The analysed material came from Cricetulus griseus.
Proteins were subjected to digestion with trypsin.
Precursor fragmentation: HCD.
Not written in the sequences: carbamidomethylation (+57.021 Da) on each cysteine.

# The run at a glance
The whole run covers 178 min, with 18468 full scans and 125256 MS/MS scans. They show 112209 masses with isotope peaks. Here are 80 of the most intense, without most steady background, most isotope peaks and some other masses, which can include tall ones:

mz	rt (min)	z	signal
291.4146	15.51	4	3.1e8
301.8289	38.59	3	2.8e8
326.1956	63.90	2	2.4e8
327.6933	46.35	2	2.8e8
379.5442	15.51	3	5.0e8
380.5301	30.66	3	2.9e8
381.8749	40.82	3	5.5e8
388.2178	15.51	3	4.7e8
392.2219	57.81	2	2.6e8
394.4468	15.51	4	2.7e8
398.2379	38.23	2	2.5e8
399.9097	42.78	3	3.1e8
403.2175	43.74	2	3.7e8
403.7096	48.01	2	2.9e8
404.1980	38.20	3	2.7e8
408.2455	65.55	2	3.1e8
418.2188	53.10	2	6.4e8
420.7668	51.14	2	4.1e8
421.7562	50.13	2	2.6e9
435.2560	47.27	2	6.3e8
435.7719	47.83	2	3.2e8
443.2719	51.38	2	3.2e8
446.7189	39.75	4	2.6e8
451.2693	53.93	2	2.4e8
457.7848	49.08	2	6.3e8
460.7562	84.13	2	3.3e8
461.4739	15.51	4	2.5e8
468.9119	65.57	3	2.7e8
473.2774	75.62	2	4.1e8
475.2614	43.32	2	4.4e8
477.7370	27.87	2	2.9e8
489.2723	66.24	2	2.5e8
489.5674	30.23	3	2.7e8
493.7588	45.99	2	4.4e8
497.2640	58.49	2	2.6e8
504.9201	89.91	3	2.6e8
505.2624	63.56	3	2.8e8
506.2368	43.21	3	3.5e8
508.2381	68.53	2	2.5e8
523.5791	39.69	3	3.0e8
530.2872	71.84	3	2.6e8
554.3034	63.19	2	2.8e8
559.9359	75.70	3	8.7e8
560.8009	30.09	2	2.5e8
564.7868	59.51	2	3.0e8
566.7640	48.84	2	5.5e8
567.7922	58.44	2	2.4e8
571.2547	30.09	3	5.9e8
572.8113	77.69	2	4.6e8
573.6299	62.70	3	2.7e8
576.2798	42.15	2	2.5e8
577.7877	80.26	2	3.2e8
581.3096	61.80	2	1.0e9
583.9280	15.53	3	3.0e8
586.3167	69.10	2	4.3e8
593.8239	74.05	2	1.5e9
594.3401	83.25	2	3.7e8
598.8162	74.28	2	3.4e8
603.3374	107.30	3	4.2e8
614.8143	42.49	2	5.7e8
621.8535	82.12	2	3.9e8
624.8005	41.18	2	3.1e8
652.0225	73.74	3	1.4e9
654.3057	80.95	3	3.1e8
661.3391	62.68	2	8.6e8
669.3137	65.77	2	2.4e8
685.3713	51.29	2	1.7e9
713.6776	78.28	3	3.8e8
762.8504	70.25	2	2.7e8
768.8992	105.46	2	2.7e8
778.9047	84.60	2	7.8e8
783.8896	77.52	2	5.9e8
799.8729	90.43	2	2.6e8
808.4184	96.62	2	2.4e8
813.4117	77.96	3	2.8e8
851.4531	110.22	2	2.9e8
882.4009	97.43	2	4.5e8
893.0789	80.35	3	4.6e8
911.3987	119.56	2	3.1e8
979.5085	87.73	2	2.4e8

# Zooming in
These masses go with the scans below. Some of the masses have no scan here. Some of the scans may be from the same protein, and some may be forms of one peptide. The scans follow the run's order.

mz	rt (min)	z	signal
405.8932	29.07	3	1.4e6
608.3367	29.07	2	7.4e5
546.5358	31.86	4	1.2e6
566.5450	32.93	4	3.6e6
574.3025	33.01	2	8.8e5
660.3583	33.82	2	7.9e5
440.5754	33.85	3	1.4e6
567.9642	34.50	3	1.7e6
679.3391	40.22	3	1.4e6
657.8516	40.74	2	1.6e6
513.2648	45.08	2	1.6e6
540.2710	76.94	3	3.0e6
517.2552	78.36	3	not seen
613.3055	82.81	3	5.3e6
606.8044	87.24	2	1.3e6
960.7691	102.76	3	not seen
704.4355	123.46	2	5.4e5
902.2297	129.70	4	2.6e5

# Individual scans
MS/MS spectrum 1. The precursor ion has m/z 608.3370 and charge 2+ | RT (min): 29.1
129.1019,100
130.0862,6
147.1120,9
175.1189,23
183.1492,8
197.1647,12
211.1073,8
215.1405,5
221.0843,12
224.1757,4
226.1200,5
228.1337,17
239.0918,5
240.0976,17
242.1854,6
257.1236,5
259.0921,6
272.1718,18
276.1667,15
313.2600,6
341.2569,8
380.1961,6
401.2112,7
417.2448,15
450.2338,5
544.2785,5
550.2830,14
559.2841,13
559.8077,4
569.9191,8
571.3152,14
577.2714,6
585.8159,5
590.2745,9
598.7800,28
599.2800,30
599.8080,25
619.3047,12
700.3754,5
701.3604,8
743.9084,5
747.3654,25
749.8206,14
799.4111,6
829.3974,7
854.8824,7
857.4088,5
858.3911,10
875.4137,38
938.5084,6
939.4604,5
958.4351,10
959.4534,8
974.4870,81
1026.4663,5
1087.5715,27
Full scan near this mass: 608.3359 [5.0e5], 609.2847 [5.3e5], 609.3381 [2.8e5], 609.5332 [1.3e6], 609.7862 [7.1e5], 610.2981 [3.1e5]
Annotated peaks: 175.1189 = y1 | 417.2448 = y3 | 619.3047 = y5 | 747.3654 = y6 | 875.4137 = y7 | 974.4870 = y8 | 1087.5715 = y9 | 242.1854 = b2 | 341.2569 = b3 | 857.4088 = y7-H2O | 858.3911 = y7-NH3 | 224.1757 = b2-H2O | 313.2600 = a3
Proposed sequence: KIVQQSDLER (prob. 0.99)

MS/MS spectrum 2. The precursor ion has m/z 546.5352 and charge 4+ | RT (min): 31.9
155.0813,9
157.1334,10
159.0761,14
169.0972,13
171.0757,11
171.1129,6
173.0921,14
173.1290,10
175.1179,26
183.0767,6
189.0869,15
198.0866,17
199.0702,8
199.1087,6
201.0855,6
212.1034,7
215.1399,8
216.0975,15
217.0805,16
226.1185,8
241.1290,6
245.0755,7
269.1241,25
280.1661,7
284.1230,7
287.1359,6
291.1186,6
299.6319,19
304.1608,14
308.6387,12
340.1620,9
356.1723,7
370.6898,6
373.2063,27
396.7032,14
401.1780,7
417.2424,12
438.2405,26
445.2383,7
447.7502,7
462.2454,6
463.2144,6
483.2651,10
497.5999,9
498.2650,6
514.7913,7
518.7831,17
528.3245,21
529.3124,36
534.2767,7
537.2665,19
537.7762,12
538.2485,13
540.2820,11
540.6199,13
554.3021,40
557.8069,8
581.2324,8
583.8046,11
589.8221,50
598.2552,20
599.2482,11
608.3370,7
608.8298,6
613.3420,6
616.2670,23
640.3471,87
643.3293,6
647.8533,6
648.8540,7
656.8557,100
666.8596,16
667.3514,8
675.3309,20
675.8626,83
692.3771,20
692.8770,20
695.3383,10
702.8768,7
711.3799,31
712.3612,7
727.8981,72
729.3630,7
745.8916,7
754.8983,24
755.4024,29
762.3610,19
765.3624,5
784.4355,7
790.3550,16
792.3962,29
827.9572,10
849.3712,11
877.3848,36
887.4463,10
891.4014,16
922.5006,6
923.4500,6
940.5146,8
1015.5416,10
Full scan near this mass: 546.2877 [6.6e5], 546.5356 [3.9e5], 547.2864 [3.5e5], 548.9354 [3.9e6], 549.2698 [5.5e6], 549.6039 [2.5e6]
Annotated peaks: 373.2063 = y3 | 887.4463 = y7 | 1015.5416 = y8 | 557.8069 = y9++ | 608.3370 = y10++ | 656.8557 = y11++ | 438.2405 = y11+++ | 692.3771 = y12++ | 727.8981 = y13++ | 784.4355 = y14++ | 827.9572 = y15++ | 159.0761 = b2 | 401.1780 = b4 | 616.2670 = b6 | 729.3630 = b7 | 648.8540 = b13++ | 483.2651 = y4-H2O | 647.8533 = y11-H2O++ | 598.2552 = b6-H2O | 599.2482 = b6-NH3 | 640.3471 = b13-NH3++ | 692.8770 = y12++ M+1
Proposed sequence: TGNQQSIAAPTVKEEKQPEK (prob. 0.98)

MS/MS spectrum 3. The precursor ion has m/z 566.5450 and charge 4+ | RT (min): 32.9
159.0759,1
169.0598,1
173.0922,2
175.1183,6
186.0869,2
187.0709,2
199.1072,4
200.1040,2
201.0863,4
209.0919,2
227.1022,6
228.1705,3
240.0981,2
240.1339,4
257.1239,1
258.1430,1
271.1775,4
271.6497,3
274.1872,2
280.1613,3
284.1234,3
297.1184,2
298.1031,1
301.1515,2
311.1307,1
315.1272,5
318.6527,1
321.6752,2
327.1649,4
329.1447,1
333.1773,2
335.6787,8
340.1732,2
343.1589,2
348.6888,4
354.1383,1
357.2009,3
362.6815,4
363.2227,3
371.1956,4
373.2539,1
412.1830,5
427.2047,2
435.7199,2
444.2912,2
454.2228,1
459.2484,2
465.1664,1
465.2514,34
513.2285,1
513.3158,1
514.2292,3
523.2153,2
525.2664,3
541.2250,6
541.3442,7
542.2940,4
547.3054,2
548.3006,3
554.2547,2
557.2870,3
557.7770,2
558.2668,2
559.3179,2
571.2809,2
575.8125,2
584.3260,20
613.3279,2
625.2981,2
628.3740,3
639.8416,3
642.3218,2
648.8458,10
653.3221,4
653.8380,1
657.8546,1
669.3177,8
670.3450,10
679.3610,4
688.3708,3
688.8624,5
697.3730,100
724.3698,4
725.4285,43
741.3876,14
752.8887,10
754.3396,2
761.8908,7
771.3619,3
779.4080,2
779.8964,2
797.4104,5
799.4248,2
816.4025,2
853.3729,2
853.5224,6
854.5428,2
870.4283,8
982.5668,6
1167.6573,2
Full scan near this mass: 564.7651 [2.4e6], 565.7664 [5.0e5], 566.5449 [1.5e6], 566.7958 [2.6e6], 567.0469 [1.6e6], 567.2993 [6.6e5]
Annotated peaks: 175.1183 = y1 | 274.1872 = y2 | 373.2539 = y3 | 444.2912 = y4 | 541.3442 = y5 | 271.1775 = y5++ | 628.3740 = y6 | 725.4285 = y7 | 363.2227 = y7++ | 853.5224 = y8 | 982.5668 = y9 | 1167.6573 = y11 | 584.3260 = y11++ | 648.8458 = y12++ | 697.3730 = y13++ | 465.2514 = y13+++ | 761.8908 = y14++ | 797.4104 = y15++ | 228.1705 = b2 | 542.2940 = b5 | 271.6497 = b5++ | 670.3450 = b6 | 335.6787 = b6++ | 741.3876 = b7 | 371.1956 = b7++ | 870.4283 = b8 | 435.7199 = b8++ | 547.3054 = y10-NH3++ | 575.8125 = y11-NH3++ | 639.8416 = y12-H2O++ | 688.3708 = y13-H2O++ | 688.8624 = y13-NH3++ | 752.8887 = y14-H2O++ | 199.1072 = b4-NH3++ | 525.2664 = b5-NH3 | 653.3221 = b6-NH3 | 327.1649 = b6-NH3++ | 724.3698 = b7-NH3 | 362.6815 = b7-NH3++ | 427.2047 = b8-NH3++ | 159.0759 = DA-CO internal | 173.0922 = AE-CO internal | 186.0869 = GQ internal | 187.0709 = DA internal | 200.1040 = AQ internal | 201.0863 = AE internal | 209.0919 = EP-H2O internal | 227.1022 = EP internal | 240.1339 = EK-H2O internal | 257.1239 = QQ internal | 258.1430 = EK internal | 284.1234 = PEG internal | 315.1272 = DAQ internal | 329.1447 = QAE internal | 412.1830 = PEGQ internal | 541.2250 = PEGQE internal | 669.3177 = PEGQEK internal
Proposed sequence: VKDAQQAEPEGQEKPSPAVVR (prob. 0.99)

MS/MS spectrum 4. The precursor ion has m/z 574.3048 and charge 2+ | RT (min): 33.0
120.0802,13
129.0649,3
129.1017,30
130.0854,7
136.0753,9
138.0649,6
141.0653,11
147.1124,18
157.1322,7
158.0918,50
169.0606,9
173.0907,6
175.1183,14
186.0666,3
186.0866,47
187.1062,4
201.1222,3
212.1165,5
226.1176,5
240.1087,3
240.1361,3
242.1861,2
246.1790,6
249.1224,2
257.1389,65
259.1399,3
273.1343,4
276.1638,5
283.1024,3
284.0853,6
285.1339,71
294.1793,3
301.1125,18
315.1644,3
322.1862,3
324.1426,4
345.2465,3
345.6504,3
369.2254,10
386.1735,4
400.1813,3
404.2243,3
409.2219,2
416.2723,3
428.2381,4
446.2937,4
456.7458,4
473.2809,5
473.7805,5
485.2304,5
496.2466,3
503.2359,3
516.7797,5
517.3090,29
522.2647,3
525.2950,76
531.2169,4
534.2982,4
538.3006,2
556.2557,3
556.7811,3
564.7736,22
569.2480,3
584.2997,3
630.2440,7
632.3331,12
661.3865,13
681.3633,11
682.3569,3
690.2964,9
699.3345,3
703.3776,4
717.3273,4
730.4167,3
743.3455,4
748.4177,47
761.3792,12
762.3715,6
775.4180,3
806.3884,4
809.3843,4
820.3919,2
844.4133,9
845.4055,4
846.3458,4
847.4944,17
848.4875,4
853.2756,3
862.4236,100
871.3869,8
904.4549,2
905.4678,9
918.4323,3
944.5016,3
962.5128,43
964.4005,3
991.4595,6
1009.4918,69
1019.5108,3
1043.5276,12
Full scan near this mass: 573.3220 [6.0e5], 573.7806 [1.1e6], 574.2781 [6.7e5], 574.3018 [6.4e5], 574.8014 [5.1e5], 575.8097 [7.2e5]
Annotated peaks: 147.1124 = y1 | 246.1790 = y2 | 345.2465 = y3 | 446.2937 = y4 | 661.3865 = y6 | 748.4177 = y7 | 962.5128 = y9 | 186.0866 = b2 | 301.1125 = b3 | 400.1813 = b4 | 129.1017 = y1-H2O | 130.0854 = y1-NH3 | 944.5016 = y9-H2O | 169.0606 = b2-NH3 | 283.1024 = b3-H2O | 284.0853 = b3-NH3 | 158.0918 = a2
Proposed sequence: NADVSSQTVVK (prob. 0.90)
Likely interfering peptide: HFTEDIQTR, 2+, precursor 573.78. Ions: 175.1183 = y1 | 276.1638 = y2 | 285.1339 = b2 | 404.2243 = y3 | 517.3090 = y4 | 632.3331 = y5 | 761.3792 = y6 | 862.4236 = y7 | 871.3869 = b7 | 1009.4918 = y8

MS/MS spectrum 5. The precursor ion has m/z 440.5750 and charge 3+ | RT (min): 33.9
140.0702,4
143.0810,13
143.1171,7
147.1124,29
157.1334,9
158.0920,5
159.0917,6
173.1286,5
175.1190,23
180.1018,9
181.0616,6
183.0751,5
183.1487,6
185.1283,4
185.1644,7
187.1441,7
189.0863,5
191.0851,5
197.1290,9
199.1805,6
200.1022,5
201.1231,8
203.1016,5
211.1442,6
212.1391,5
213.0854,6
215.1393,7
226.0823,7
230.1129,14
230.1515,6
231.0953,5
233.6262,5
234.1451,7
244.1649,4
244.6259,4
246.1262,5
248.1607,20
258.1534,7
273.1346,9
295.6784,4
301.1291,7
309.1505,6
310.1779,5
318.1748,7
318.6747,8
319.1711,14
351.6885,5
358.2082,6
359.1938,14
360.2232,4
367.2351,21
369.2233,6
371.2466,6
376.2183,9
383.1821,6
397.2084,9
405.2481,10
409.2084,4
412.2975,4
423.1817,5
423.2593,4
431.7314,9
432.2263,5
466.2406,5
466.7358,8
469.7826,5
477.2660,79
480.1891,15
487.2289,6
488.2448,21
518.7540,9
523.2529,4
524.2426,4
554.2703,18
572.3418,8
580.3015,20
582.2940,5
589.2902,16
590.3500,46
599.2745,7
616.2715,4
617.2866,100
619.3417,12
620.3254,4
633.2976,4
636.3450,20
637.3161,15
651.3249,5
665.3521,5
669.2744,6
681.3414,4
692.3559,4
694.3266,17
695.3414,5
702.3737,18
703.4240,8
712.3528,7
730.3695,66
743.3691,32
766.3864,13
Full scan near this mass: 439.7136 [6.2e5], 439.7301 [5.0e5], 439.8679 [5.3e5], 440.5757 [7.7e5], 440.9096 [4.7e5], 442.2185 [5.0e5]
Annotated peaks: 147.1124 = y1 | 248.1607 = y2 | 376.2183 = y3 | 477.2660 = y4 | 590.3500 = y5 | 295.6784 = y5++ | 258.1534 = b2 | 488.2448 = b4 | 244.6259 = b4++ | 617.2866 = b5 | 309.1505 = b5++ | 730.3695 = b6 | 230.1515 = y2-H2O | 358.2082 = y3-H2O | 359.1938 = y3-NH3 | 180.1018 = y3-NH3++ | 572.3418 = y5-H2O | 599.2745 = b5-H2O | 589.2902 = a5 | 702.3737 = a6 | 187.1441 = IT-CO internal | 197.1290 = IT-H2O internal | 203.1016 = TE-CO internal | 213.0854 = TE-H2O internal | 215.1393 = IT internal | 230.1129 = TQ internal | 231.0953 = TE internal
Proposed sequence: TRTEELITQTK (prob. 0.99)

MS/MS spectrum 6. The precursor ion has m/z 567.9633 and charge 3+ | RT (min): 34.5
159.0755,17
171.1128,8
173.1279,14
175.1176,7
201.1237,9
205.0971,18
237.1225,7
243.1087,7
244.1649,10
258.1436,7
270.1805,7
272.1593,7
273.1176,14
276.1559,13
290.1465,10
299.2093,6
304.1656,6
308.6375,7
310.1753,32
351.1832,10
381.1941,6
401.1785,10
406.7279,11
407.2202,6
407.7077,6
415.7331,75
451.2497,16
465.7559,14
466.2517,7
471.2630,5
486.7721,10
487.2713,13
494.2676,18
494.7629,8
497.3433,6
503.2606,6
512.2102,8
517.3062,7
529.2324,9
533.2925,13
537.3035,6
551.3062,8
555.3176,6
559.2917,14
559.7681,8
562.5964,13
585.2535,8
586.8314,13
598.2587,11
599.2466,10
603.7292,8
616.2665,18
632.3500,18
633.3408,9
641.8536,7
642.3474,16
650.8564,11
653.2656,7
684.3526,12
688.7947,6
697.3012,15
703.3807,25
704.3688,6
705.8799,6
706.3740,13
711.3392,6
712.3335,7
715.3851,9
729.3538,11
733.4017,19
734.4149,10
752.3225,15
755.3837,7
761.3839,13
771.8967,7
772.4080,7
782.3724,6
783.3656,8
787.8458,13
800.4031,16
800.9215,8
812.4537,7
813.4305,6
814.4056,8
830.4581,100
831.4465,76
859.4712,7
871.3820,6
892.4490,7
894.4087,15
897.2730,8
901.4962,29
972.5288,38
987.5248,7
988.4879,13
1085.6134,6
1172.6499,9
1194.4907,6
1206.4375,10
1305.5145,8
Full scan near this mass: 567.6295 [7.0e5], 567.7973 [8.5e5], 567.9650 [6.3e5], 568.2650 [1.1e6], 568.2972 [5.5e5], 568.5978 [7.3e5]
Annotated peaks: 276.1559 = y2 | 533.2925 = y4 | 632.3500 = y5 | 733.4017 = y6 | 830.4581 = y7 | 415.7331 = y7++ | 901.4962 = y8 | 451.2497 = y8++ | 972.5288 = y9 | 486.7721 = y9++ | 1085.6134 = y10 | 1172.6499 = y11 | 586.8314 = y11++ | 650.8564 = y12++ | 771.8967 = y14++ | 159.0755 = b2 | 273.1176 = b3 | 401.1785 = b4 | 529.2324 = b5 | 616.2665 = b6 | 729.3538 = b7 | 800.4031 = b8 | 258.1436 = y2-H2O | 715.3851 = y6-H2O | 812.4537 = y7-H2O | 813.4305 = y7-NH3 | 406.7279 = y7-H2O++ | 407.2202 = y7-NH3++ | 641.8536 = y12-H2O++ | 642.3474 = y12-NH3++ | 705.8799 = y13-H2O++ | 706.3740 = y13-NH3++ | 512.2102 = b5-NH3 | 598.2587 = b6-H2O | 599.2466 = b6-NH3 | 711.3392 = b7-H2O | 712.3335 = b7-NH3 | 782.3724 = b8-H2O | 783.3656 = b8-NH3 | 704.3688 = b14-H2O++ | 173.1279 = SI-CO internal | 201.1237 = SI internal | 243.1087 = NQ internal | 272.1593 = SIA internal | 684.3526 = PTVKEE internal | 487.2713 = y9++ M+1
Proposed sequence: TGNQQSIAAPTVKEEK as its M+1 isotope (prob. 0.99)

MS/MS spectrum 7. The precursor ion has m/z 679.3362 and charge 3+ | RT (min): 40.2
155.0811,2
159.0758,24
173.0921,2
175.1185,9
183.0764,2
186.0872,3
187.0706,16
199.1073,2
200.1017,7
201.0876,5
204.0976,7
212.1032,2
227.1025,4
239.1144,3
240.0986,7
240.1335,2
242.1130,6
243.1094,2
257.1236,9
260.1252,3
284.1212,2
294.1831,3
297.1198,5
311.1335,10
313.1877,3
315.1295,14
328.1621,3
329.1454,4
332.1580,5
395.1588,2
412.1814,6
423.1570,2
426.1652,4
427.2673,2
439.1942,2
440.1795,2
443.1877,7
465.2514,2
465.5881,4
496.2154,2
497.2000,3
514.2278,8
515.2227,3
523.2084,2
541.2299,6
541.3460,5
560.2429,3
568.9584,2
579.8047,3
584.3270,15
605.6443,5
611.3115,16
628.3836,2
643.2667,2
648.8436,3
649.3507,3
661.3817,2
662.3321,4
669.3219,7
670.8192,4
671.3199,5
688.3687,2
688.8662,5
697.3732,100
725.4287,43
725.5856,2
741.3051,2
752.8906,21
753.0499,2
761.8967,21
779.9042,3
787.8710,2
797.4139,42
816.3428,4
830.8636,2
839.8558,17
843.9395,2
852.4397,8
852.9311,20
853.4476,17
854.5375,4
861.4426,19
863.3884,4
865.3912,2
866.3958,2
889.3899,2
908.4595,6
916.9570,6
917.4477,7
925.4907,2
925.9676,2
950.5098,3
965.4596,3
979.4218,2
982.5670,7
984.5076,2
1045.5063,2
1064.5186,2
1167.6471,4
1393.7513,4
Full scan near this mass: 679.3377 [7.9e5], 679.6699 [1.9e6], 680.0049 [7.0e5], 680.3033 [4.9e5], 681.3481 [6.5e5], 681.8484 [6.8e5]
Compared with scan 3, this peptide measures about 227.16 Da lighter. Shared peaks include that scan's y7, y9, y11, y11++, y12++, y13++, y14++ and y15++. Shifted by that mass: that scan's b5 to 315.1295 (b3 here), b6 to 443.1877 (b4 here), b7 to 514.2278 (b5 here), b8 to 643.2667 (b6 here).
Annotated peaks: 175.1185 = y1 | 541.3460 = y5 | 628.3836 = y6 | 725.4287 = y7 | 427.2673 = y8++ | 982.5670 = y9 | 1167.6471 = y11 | 584.3270 = y11++ | 648.8436 = y12++ | 1393.7513 = y13 | 697.3732 = y13++ | 761.8967 = y14++ | 797.4139 = y15++ | 861.4426 = y16++ | 187.0706 = b2 | 315.1295 = b3 | 443.1877 = b4 | 514.2278 = b5 | 643.2667 = b6 | 688.3687 = y13-H2O++ | 688.8662 = y13-NH3++ | 752.8906 = y14-H2O++ | 852.4397 = y16-H2O++ | 852.9311 = y16-NH3++ | 916.9570 = y17-NH3++ | 297.1198 = b3-H2O | 426.1652 = b4-NH3 | 496.2154 = b5-H2O | 497.2000 = b5-NH3 | 159.0758 = a2 | 173.0921 = AE-CO internal | 183.0764 = AE-H2O internal | 186.0872 = GQ internal | 199.1073 = EP-CO internal | 200.1017 = AQ internal | 201.0876 = AE internal | 227.1025 = EP internal | 257.1236 = QQ internal | 284.1212 = PEG internal | 311.1335 = QAE-H2O internal | 313.1877 = KPS internal | 328.1621 = AQQ internal | 329.1454 = QAE internal | 412.1814 = PEGQ internal | 669.3219 = PEGQEK internal | 649.3507 = y12++ M+1
Proposed sequence: DAQQAEPEGQEKPSPAVVR (prob. 0.99)

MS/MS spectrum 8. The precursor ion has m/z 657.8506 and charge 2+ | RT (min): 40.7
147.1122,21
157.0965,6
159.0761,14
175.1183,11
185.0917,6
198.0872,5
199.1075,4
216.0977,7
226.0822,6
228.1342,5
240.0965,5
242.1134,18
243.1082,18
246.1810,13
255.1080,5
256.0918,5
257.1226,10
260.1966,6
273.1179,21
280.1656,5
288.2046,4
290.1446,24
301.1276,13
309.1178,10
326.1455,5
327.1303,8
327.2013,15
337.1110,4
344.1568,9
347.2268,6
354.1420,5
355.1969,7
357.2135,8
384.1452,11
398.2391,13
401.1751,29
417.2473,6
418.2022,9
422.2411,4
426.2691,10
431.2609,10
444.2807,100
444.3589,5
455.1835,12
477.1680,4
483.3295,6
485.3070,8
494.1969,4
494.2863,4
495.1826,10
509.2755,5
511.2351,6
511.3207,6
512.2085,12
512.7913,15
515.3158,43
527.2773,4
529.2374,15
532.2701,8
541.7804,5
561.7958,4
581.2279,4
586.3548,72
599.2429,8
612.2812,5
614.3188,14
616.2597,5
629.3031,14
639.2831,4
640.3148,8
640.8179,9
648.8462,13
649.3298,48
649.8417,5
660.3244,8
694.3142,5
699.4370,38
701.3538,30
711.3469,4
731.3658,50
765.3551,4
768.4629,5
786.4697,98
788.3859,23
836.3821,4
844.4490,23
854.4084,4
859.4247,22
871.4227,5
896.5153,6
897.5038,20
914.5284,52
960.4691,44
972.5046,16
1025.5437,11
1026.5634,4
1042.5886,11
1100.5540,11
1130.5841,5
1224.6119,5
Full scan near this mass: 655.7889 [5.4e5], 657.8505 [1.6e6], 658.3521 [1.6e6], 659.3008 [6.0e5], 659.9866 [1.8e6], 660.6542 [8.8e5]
Relative to scan 2, this peptide measures about 868.43 Da lighter. Shared peaks include scan 2's b2, b4 and b6. Shifted by that mass: that scan's y8 to 147.1122 (y1 here).
Annotated peaks: 147.1122 = y1 | 246.1810 = y2 | 347.2268 = y3 | 444.2807 = y4 | 515.3158 = y5 | 586.3548 = y6 | 699.4370 = y7 | 786.4697 = y8 | 914.5284 = y9 | 1042.5886 = y10 | 159.0761 = b2 | 273.1179 = b3 | 401.1751 = b4 | 529.2374 = b5 | 616.2597 = b6 | 871.4227 = b9 | 426.2691 = y4-H2O | 768.4629 = y8-H2O | 896.5153 = y9-H2O | 897.5038 = y9-NH3 | 512.7913 = y10-H2O++ | 255.1080 = b3-H2O | 256.0918 = b3-NH3 | 384.1452 = b4-NH3 | 512.2085 = b5-NH3 | 599.2429 = b6-NH3 | 711.3469 = b7-H2O | 648.8462 = prec-H2O++ | 198.0872 = QS-H2O internal | 199.1075 = PT internal | 216.0977 = QS internal | 243.1082 = NQ internal | 257.1226 = QQ internal | 326.1455 = QQS-H2O internal | 344.1568 = QQS internal
Proposed sequence: TGNQQSIAAPTVK (prob. 0.99)

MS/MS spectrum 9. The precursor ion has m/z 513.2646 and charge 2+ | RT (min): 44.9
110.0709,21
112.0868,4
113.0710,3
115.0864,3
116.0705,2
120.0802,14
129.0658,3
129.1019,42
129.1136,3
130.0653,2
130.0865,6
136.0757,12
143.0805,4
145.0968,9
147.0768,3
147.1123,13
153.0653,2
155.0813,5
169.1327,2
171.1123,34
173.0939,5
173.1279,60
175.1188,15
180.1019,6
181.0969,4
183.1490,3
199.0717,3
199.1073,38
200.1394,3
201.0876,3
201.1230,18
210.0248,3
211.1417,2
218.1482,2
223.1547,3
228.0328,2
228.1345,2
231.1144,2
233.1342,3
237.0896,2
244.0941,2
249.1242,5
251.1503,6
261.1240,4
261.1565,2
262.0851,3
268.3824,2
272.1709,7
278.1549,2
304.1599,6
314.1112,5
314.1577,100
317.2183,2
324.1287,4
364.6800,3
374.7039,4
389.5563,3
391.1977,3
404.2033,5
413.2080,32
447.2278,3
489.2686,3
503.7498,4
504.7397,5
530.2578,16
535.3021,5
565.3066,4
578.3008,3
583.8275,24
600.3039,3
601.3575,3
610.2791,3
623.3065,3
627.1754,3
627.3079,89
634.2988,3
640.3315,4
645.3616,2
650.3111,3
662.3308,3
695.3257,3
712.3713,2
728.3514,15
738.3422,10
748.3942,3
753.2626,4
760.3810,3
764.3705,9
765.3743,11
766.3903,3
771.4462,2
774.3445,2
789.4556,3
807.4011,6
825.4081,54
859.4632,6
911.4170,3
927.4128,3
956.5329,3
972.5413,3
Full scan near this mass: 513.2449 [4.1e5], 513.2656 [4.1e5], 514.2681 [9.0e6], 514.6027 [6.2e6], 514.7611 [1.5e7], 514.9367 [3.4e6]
Annotated peaks: 175.1188 = y1 | 304.1599 = y2 | 530.2578 = y4 | 627.3079 = y5 | 314.1577 = y5++ | 728.3514 = y6 | 364.6800 = y6++ | 825.4081 = y7 | 413.2080 = y7++ | 201.1230 = b2 | 610.2791 = y5-NH3 | 807.4011 = y7-H2O | 404.2033 = y7-H2O++ | 173.1279 = a2 | 171.1123 = PT-CO internal | 181.0969 = PT-H2O internal | 183.1490 = LP-CO internal | 199.1073 = PT internal | 211.1417 = LP internal | 112.0868 = imm. R-NH3 | 129.1136 = imm. R
Proposed sequence: SLPTPPEER (prob. 0.99)

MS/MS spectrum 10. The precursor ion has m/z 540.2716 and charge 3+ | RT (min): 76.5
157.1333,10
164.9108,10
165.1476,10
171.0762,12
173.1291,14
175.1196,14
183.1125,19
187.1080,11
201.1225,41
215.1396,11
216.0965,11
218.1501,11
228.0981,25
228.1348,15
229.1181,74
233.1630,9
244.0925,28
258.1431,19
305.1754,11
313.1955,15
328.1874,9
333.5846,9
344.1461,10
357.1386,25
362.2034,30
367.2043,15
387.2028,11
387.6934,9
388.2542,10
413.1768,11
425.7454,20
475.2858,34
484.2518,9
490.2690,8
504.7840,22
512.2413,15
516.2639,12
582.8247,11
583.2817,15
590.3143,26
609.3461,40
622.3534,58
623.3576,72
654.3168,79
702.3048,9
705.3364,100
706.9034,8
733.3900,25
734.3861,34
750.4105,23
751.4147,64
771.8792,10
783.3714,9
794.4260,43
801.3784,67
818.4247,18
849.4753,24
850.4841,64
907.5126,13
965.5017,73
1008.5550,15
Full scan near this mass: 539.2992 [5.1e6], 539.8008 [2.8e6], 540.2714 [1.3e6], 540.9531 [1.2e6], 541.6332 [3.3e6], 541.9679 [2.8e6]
Annotated peaks: 362.2034 = y3 | 475.2858 = y4 | 590.3143 = y5 | 705.3364 = y6 | 818.4247 = y7 | 965.5017 = y8 | 413.1768 = b4 | 512.2413 = b5 | 583.2817 = b6 | 654.3168 = b7 | 801.3784 = b8 | 258.1431 = y2-NH3 | 171.0762 = b2-H2O | 783.3714 = b8-H2O | 484.2518 = a5 | 344.1461 = LDD internal
Proposed sequence: STSHVAAFLDDLSQK (prob. 0.99)
Likely interfering peptide: LDVQFSGLAK, 2+, precursor 539.30. Ions: 218.1501 = y2 | 229.1181 = b2 | 328.1874 = b3 | 388.2542 = y4 | 622.3534 = y6 | 750.4105 = y7 | 849.4753 = y8

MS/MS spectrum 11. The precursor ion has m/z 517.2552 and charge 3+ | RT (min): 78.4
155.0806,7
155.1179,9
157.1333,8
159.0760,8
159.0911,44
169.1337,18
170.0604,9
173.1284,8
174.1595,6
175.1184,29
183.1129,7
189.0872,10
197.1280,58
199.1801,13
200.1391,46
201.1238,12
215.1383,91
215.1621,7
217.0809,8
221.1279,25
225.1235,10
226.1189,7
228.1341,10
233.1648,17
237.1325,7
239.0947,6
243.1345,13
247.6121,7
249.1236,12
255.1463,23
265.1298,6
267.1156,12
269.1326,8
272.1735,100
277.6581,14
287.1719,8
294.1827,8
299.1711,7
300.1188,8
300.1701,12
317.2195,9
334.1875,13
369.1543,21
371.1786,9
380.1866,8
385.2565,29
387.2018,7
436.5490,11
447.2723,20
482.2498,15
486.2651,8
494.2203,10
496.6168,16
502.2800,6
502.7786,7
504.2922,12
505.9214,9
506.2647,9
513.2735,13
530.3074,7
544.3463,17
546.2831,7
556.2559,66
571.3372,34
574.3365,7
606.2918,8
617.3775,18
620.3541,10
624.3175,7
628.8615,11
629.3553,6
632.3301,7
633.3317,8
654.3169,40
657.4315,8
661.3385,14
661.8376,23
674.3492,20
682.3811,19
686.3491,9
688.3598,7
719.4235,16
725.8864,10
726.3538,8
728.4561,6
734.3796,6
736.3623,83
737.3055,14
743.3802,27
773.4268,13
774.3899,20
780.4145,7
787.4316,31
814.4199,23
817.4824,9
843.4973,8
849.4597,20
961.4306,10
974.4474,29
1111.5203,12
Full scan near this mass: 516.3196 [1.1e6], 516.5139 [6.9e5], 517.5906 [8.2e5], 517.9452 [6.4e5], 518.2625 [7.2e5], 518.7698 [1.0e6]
Annotated peaks: 175.1184 = y1 | 272.1735 = y2 | 385.2565 = y3 | 571.3372 = y4 | 686.3491 = y5 | 743.3802 = y6 | 814.4199 = y7 | 974.4474 = y8 | 1111.5203 = y9 | 556.2559 = y9++ | 654.3169 = y11++ | 436.5490 = y11+++ | 243.1345 = b2 | 255.1463 = y2-NH3 | 277.6581 = y4-NH3++ | 726.3538 = y6-NH3 | 225.1235 = b2-H2O | 961.4306 = b9-H2O | 215.1383 = a2 | 334.1875 = PVH internal | 447.2723 = LPVH internal | 494.2203 = PVHC internal | 159.0911 = imm. W
Proposed sequence: ELPVHCAGDWLPR (prob. 0.99)

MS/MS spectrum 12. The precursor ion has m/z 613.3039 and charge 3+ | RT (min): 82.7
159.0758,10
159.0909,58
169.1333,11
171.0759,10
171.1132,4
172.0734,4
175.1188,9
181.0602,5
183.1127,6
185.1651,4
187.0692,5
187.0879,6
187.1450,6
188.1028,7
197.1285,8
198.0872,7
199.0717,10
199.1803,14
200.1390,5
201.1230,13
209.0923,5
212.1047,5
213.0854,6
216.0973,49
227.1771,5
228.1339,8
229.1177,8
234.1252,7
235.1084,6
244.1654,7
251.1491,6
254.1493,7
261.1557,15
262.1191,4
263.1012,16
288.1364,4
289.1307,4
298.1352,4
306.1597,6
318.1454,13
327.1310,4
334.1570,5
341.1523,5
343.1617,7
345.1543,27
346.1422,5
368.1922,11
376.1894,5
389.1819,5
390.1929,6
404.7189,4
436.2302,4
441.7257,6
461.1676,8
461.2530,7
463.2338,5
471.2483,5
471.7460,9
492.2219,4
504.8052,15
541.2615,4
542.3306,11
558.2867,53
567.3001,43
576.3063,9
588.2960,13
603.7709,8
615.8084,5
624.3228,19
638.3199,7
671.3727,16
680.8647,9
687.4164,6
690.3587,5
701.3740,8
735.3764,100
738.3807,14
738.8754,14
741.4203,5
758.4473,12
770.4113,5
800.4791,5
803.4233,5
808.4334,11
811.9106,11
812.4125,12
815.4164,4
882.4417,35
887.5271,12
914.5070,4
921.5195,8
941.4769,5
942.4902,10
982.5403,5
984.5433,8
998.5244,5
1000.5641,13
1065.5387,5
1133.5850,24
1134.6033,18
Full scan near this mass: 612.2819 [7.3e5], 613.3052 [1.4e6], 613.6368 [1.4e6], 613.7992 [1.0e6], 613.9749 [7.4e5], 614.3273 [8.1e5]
Annotated peaks: 261.1557 = y2 | 390.1929 = y3 | 558.2867 = y5 | 671.3727 = y6 | 808.4334 = y7 | 404.7189 = y7++ | 921.5195 = y8 | 1133.5850 = y10 | 567.3001 = y10++ | 624.3228 = y11++ | 680.8647 = y12++ | 738.3807 = y13++ | 811.9106 = y14++ | 216.0973 = b2 | 187.0879 = y3-NH3++ | 541.2615 = y5-NH3 | 615.8084 = y11-NH3++ | 198.0872 = b2-H2O | 199.0717 = b2-NH3 | 345.1543 = b3-H2O | 346.1422 = b3-NH3 | 461.1676 = b4-NH3 | 188.1028 = a2 | 327.1310 = NPD internal | 343.1617 = DLN internal | 376.1894 = FDL internal | 812.4125 = y14++ M+1
Proposed sequence: TNFDLNPDLHLPAENK (prob. 0.99)

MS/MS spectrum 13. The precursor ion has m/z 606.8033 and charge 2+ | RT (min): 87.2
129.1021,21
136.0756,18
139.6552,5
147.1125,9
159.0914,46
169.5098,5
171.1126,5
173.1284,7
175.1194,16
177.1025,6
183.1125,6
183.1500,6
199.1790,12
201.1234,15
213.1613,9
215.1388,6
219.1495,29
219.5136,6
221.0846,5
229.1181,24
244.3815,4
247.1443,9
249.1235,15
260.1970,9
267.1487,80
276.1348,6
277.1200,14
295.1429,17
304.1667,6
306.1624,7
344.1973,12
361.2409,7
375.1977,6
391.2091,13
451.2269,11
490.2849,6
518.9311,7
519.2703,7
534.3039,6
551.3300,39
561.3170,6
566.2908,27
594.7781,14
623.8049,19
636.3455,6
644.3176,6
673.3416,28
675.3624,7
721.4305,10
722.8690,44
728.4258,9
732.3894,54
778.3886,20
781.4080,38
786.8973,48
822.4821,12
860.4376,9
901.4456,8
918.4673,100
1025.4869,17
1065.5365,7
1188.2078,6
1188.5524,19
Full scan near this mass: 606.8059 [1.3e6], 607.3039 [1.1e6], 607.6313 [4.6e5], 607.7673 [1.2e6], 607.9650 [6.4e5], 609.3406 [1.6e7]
Annotated peaks: 147.1125 = y1 | 260.1970 = y2 | 361.2409 = y3 | 490.2849 = y4 | 561.3170 = y5 | 675.3624 = y6 | 732.3894 = y7 | 918.4673 = y8 | 1065.5365 = y9 | 295.1429 = b2 | 129.1021 = y1-H2O | 901.4456 = y8-NH3 | 451.2269 = y8-NH3++ | 267.1487 = a2 | 159.0914 = imm. W
Proposed sequence: FFWGNAETLK (prob. 0.99)

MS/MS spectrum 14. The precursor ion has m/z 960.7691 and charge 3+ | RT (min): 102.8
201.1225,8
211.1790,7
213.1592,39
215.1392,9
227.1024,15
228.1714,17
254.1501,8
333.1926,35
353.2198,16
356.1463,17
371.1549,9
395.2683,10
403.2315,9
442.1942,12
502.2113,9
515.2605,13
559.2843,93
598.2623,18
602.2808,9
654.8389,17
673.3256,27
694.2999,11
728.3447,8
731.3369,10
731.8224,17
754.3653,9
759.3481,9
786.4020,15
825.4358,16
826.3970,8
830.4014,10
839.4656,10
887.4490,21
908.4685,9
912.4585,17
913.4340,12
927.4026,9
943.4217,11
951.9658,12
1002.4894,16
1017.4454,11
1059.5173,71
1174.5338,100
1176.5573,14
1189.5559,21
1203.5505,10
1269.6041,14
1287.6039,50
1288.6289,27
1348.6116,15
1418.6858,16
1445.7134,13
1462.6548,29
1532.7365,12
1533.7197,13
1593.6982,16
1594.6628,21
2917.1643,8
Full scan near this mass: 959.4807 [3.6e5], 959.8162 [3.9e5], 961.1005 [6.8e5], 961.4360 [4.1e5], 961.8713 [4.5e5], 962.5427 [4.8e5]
Annotated peaks: 333.1926 = y2 | 559.2843 = y4 | 673.3256 = y5 | 786.4020 = y6 | 887.4490 = y7 | 1002.4894 = y8 | 1174.5338 = y10 | 1287.6039 = y11 | 1418.6858 = y12 | 228.1714 = b2 | 825.4358 = b7 | 912.4585 = b8 | 1059.5173 = b9 | 1348.6116 = b11 | 1462.6548 = b13 | 731.8224 = b13++ | 1593.6982 = b14 | 1269.6041 = y11-H2O | 694.2999 = b12-H2O++ | 215.1392 = TL internal | 227.1024 = PE internal | 356.1463 = PEE internal
Proposed sequence: VKPEELESFCEGGMLDGDTLNPEWK (prob. 0.99)

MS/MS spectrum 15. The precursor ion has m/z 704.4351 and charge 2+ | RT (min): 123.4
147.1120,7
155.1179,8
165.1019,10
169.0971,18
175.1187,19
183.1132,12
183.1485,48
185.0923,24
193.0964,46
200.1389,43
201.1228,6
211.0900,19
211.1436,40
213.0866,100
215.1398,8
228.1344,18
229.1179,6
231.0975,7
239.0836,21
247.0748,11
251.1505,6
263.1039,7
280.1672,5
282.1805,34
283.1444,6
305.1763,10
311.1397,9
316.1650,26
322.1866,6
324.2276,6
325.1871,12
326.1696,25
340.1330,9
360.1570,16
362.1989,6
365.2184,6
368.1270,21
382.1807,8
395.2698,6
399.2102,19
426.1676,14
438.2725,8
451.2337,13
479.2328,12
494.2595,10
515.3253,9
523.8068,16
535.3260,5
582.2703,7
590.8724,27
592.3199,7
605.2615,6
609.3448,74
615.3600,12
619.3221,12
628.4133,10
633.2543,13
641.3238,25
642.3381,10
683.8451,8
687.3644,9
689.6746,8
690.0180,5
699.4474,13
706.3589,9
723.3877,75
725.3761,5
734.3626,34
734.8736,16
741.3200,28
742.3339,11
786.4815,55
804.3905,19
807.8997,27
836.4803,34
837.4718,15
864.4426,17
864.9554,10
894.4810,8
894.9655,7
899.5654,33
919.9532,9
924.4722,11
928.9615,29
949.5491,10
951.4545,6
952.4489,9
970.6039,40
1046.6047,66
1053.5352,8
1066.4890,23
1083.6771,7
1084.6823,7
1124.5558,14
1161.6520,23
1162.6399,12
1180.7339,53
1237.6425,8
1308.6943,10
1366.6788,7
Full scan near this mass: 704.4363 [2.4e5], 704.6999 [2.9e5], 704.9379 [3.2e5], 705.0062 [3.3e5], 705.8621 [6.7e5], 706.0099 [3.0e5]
Annotated peaks: 175.1187 = y1 | 515.3253 = y4 | 628.4133 = y5 | 699.4474 = y6 | 786.4815 = y7 | 899.5654 = y8 | 970.6039 = y9 | 1083.6771 = y10 | 1180.7339 = y11 | 590.8724 = y11++ | 228.1344 = b2 | 325.1871 = b3 | 438.2725 = b4 | 200.1389 = a2 | 1084.6823 = y10 M+1
Proposed sequence: NLPLALSALVQLR (prob. 0.99)

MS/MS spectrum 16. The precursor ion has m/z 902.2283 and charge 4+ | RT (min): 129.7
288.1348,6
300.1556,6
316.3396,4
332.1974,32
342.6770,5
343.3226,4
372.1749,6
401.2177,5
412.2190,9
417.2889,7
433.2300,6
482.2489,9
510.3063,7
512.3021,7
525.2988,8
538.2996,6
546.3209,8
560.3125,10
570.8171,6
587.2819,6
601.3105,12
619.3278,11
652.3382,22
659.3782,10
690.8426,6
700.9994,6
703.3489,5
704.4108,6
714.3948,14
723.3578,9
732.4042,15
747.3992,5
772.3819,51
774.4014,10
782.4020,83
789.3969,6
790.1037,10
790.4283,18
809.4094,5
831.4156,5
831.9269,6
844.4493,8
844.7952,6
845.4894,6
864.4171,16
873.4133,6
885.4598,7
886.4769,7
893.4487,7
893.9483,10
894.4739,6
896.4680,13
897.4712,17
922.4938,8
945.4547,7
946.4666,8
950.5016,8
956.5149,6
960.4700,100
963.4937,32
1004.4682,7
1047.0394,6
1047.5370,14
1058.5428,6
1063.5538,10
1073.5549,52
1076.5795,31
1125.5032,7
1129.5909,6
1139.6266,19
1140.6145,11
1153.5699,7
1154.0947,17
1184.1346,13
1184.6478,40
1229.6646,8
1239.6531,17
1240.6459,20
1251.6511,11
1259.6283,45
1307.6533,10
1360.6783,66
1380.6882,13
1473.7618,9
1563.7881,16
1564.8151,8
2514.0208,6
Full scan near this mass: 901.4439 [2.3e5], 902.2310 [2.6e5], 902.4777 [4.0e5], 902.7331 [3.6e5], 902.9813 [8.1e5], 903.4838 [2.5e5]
Annotated peaks: 1139.6266 = y10 | 886.4769 = y16++ | 1184.1346 = y22++ | 538.2996 = b5 | 652.3382 = b6 | 864.4171 = b8 | 963.4937 = b9 | 482.2489 = b9++ | 1076.5795 = b10 | 1239.6531 = b11 | 946.4666 = b9-NH3 | 1058.5428 = b10-H2O | 703.3489 = b13-H2O++ | 510.3063 = a5 | 1240.6459 = b11 M+1
Proposed sequence: TLSHVNPDVLYPSLNIASFDLAVPDKIDDLVPK (prob. 0.90)
Likely interfering peptide: FALITWIGEDVSGLQR, 2+, precursor 902.98. Ions: 332.1974 = b3 | 560.3125 = y5 | 732.4042 = b6 | 845.4894 = b7 | 960.4700 = y9 | 1073.5549 = y10 | 1360.6783 = y12 | 1473.7618 = y13

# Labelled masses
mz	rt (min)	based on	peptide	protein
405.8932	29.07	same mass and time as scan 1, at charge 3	KIVQQSDLER	Alg2
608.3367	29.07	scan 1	KIVQQSDLER	Alg2
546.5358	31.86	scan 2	TGNQQSIAAPTVKEEKQPEK	Prrc2c
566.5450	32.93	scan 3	VKDAQQAEPEGQEKPSPAVVR	Prrc2c
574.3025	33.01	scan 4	NADVSSQTVVK	Prrc2c
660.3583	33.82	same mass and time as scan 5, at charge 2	TRTEELITQTK	Nln
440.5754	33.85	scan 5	TRTEELITQTK	Nln
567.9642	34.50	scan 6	TGNQQSIAAPTVKEEK as its M+1 isotope	Prrc2c
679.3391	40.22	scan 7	DAQQAEPEGQEKPSPAVVR	Prrc2c
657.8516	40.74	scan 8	TGNQQSIAAPTVK	Prrc2c
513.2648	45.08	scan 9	SLPTPPEER	Prrc2c
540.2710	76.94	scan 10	STSHVAAFLDDLSQK	Nln
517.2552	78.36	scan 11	ELPVHCAGDWLPR	Alg2
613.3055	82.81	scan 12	TNFDLNPDLHLPAENK	Nrdc
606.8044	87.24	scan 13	FFWGNAETLK	Nrdc
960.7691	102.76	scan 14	VKPEELESFCEGGMLDGDTLNPEWK	Scaf4
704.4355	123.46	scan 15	NLPLALSALVQLR	Alg2
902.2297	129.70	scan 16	TLSHVNPDVLYPSLNIASFDLAVPDKIDDLVPK	Alg2

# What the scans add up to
- Scans 1, 11, 15 and 16: 4 peptides of Alpha-1,3/1,6-mannosyltransferase ALG2 (Alg2, A0A3L7I4P5). These scans cover residues 65-77, 190-222, 239-251 and 286-295 of its 415 residues.
- Scans 2, 3, 4, 6, 7, 8 and 9: 7 peptides of Protein PRRC2C isoform X2 (Prrc2c, A0A9J7JSD1). These scans cover residues 890-898, 1105-1124, 1498-1508 and 2098-2118 of its 2870 residues.
- Scans 5 and 10: 2 peptides of Neurolysin, mitochondrial (Nln, G3H4M6). These scans cover residues 59-69 and 311-325 of its 704 residues.
- Scans 12 and 13: 2 peptides of Nardilysin (Nrdc, A0A8C2MUW3). These scans cover residues 403-412 and 706-721 of its 1210 residues.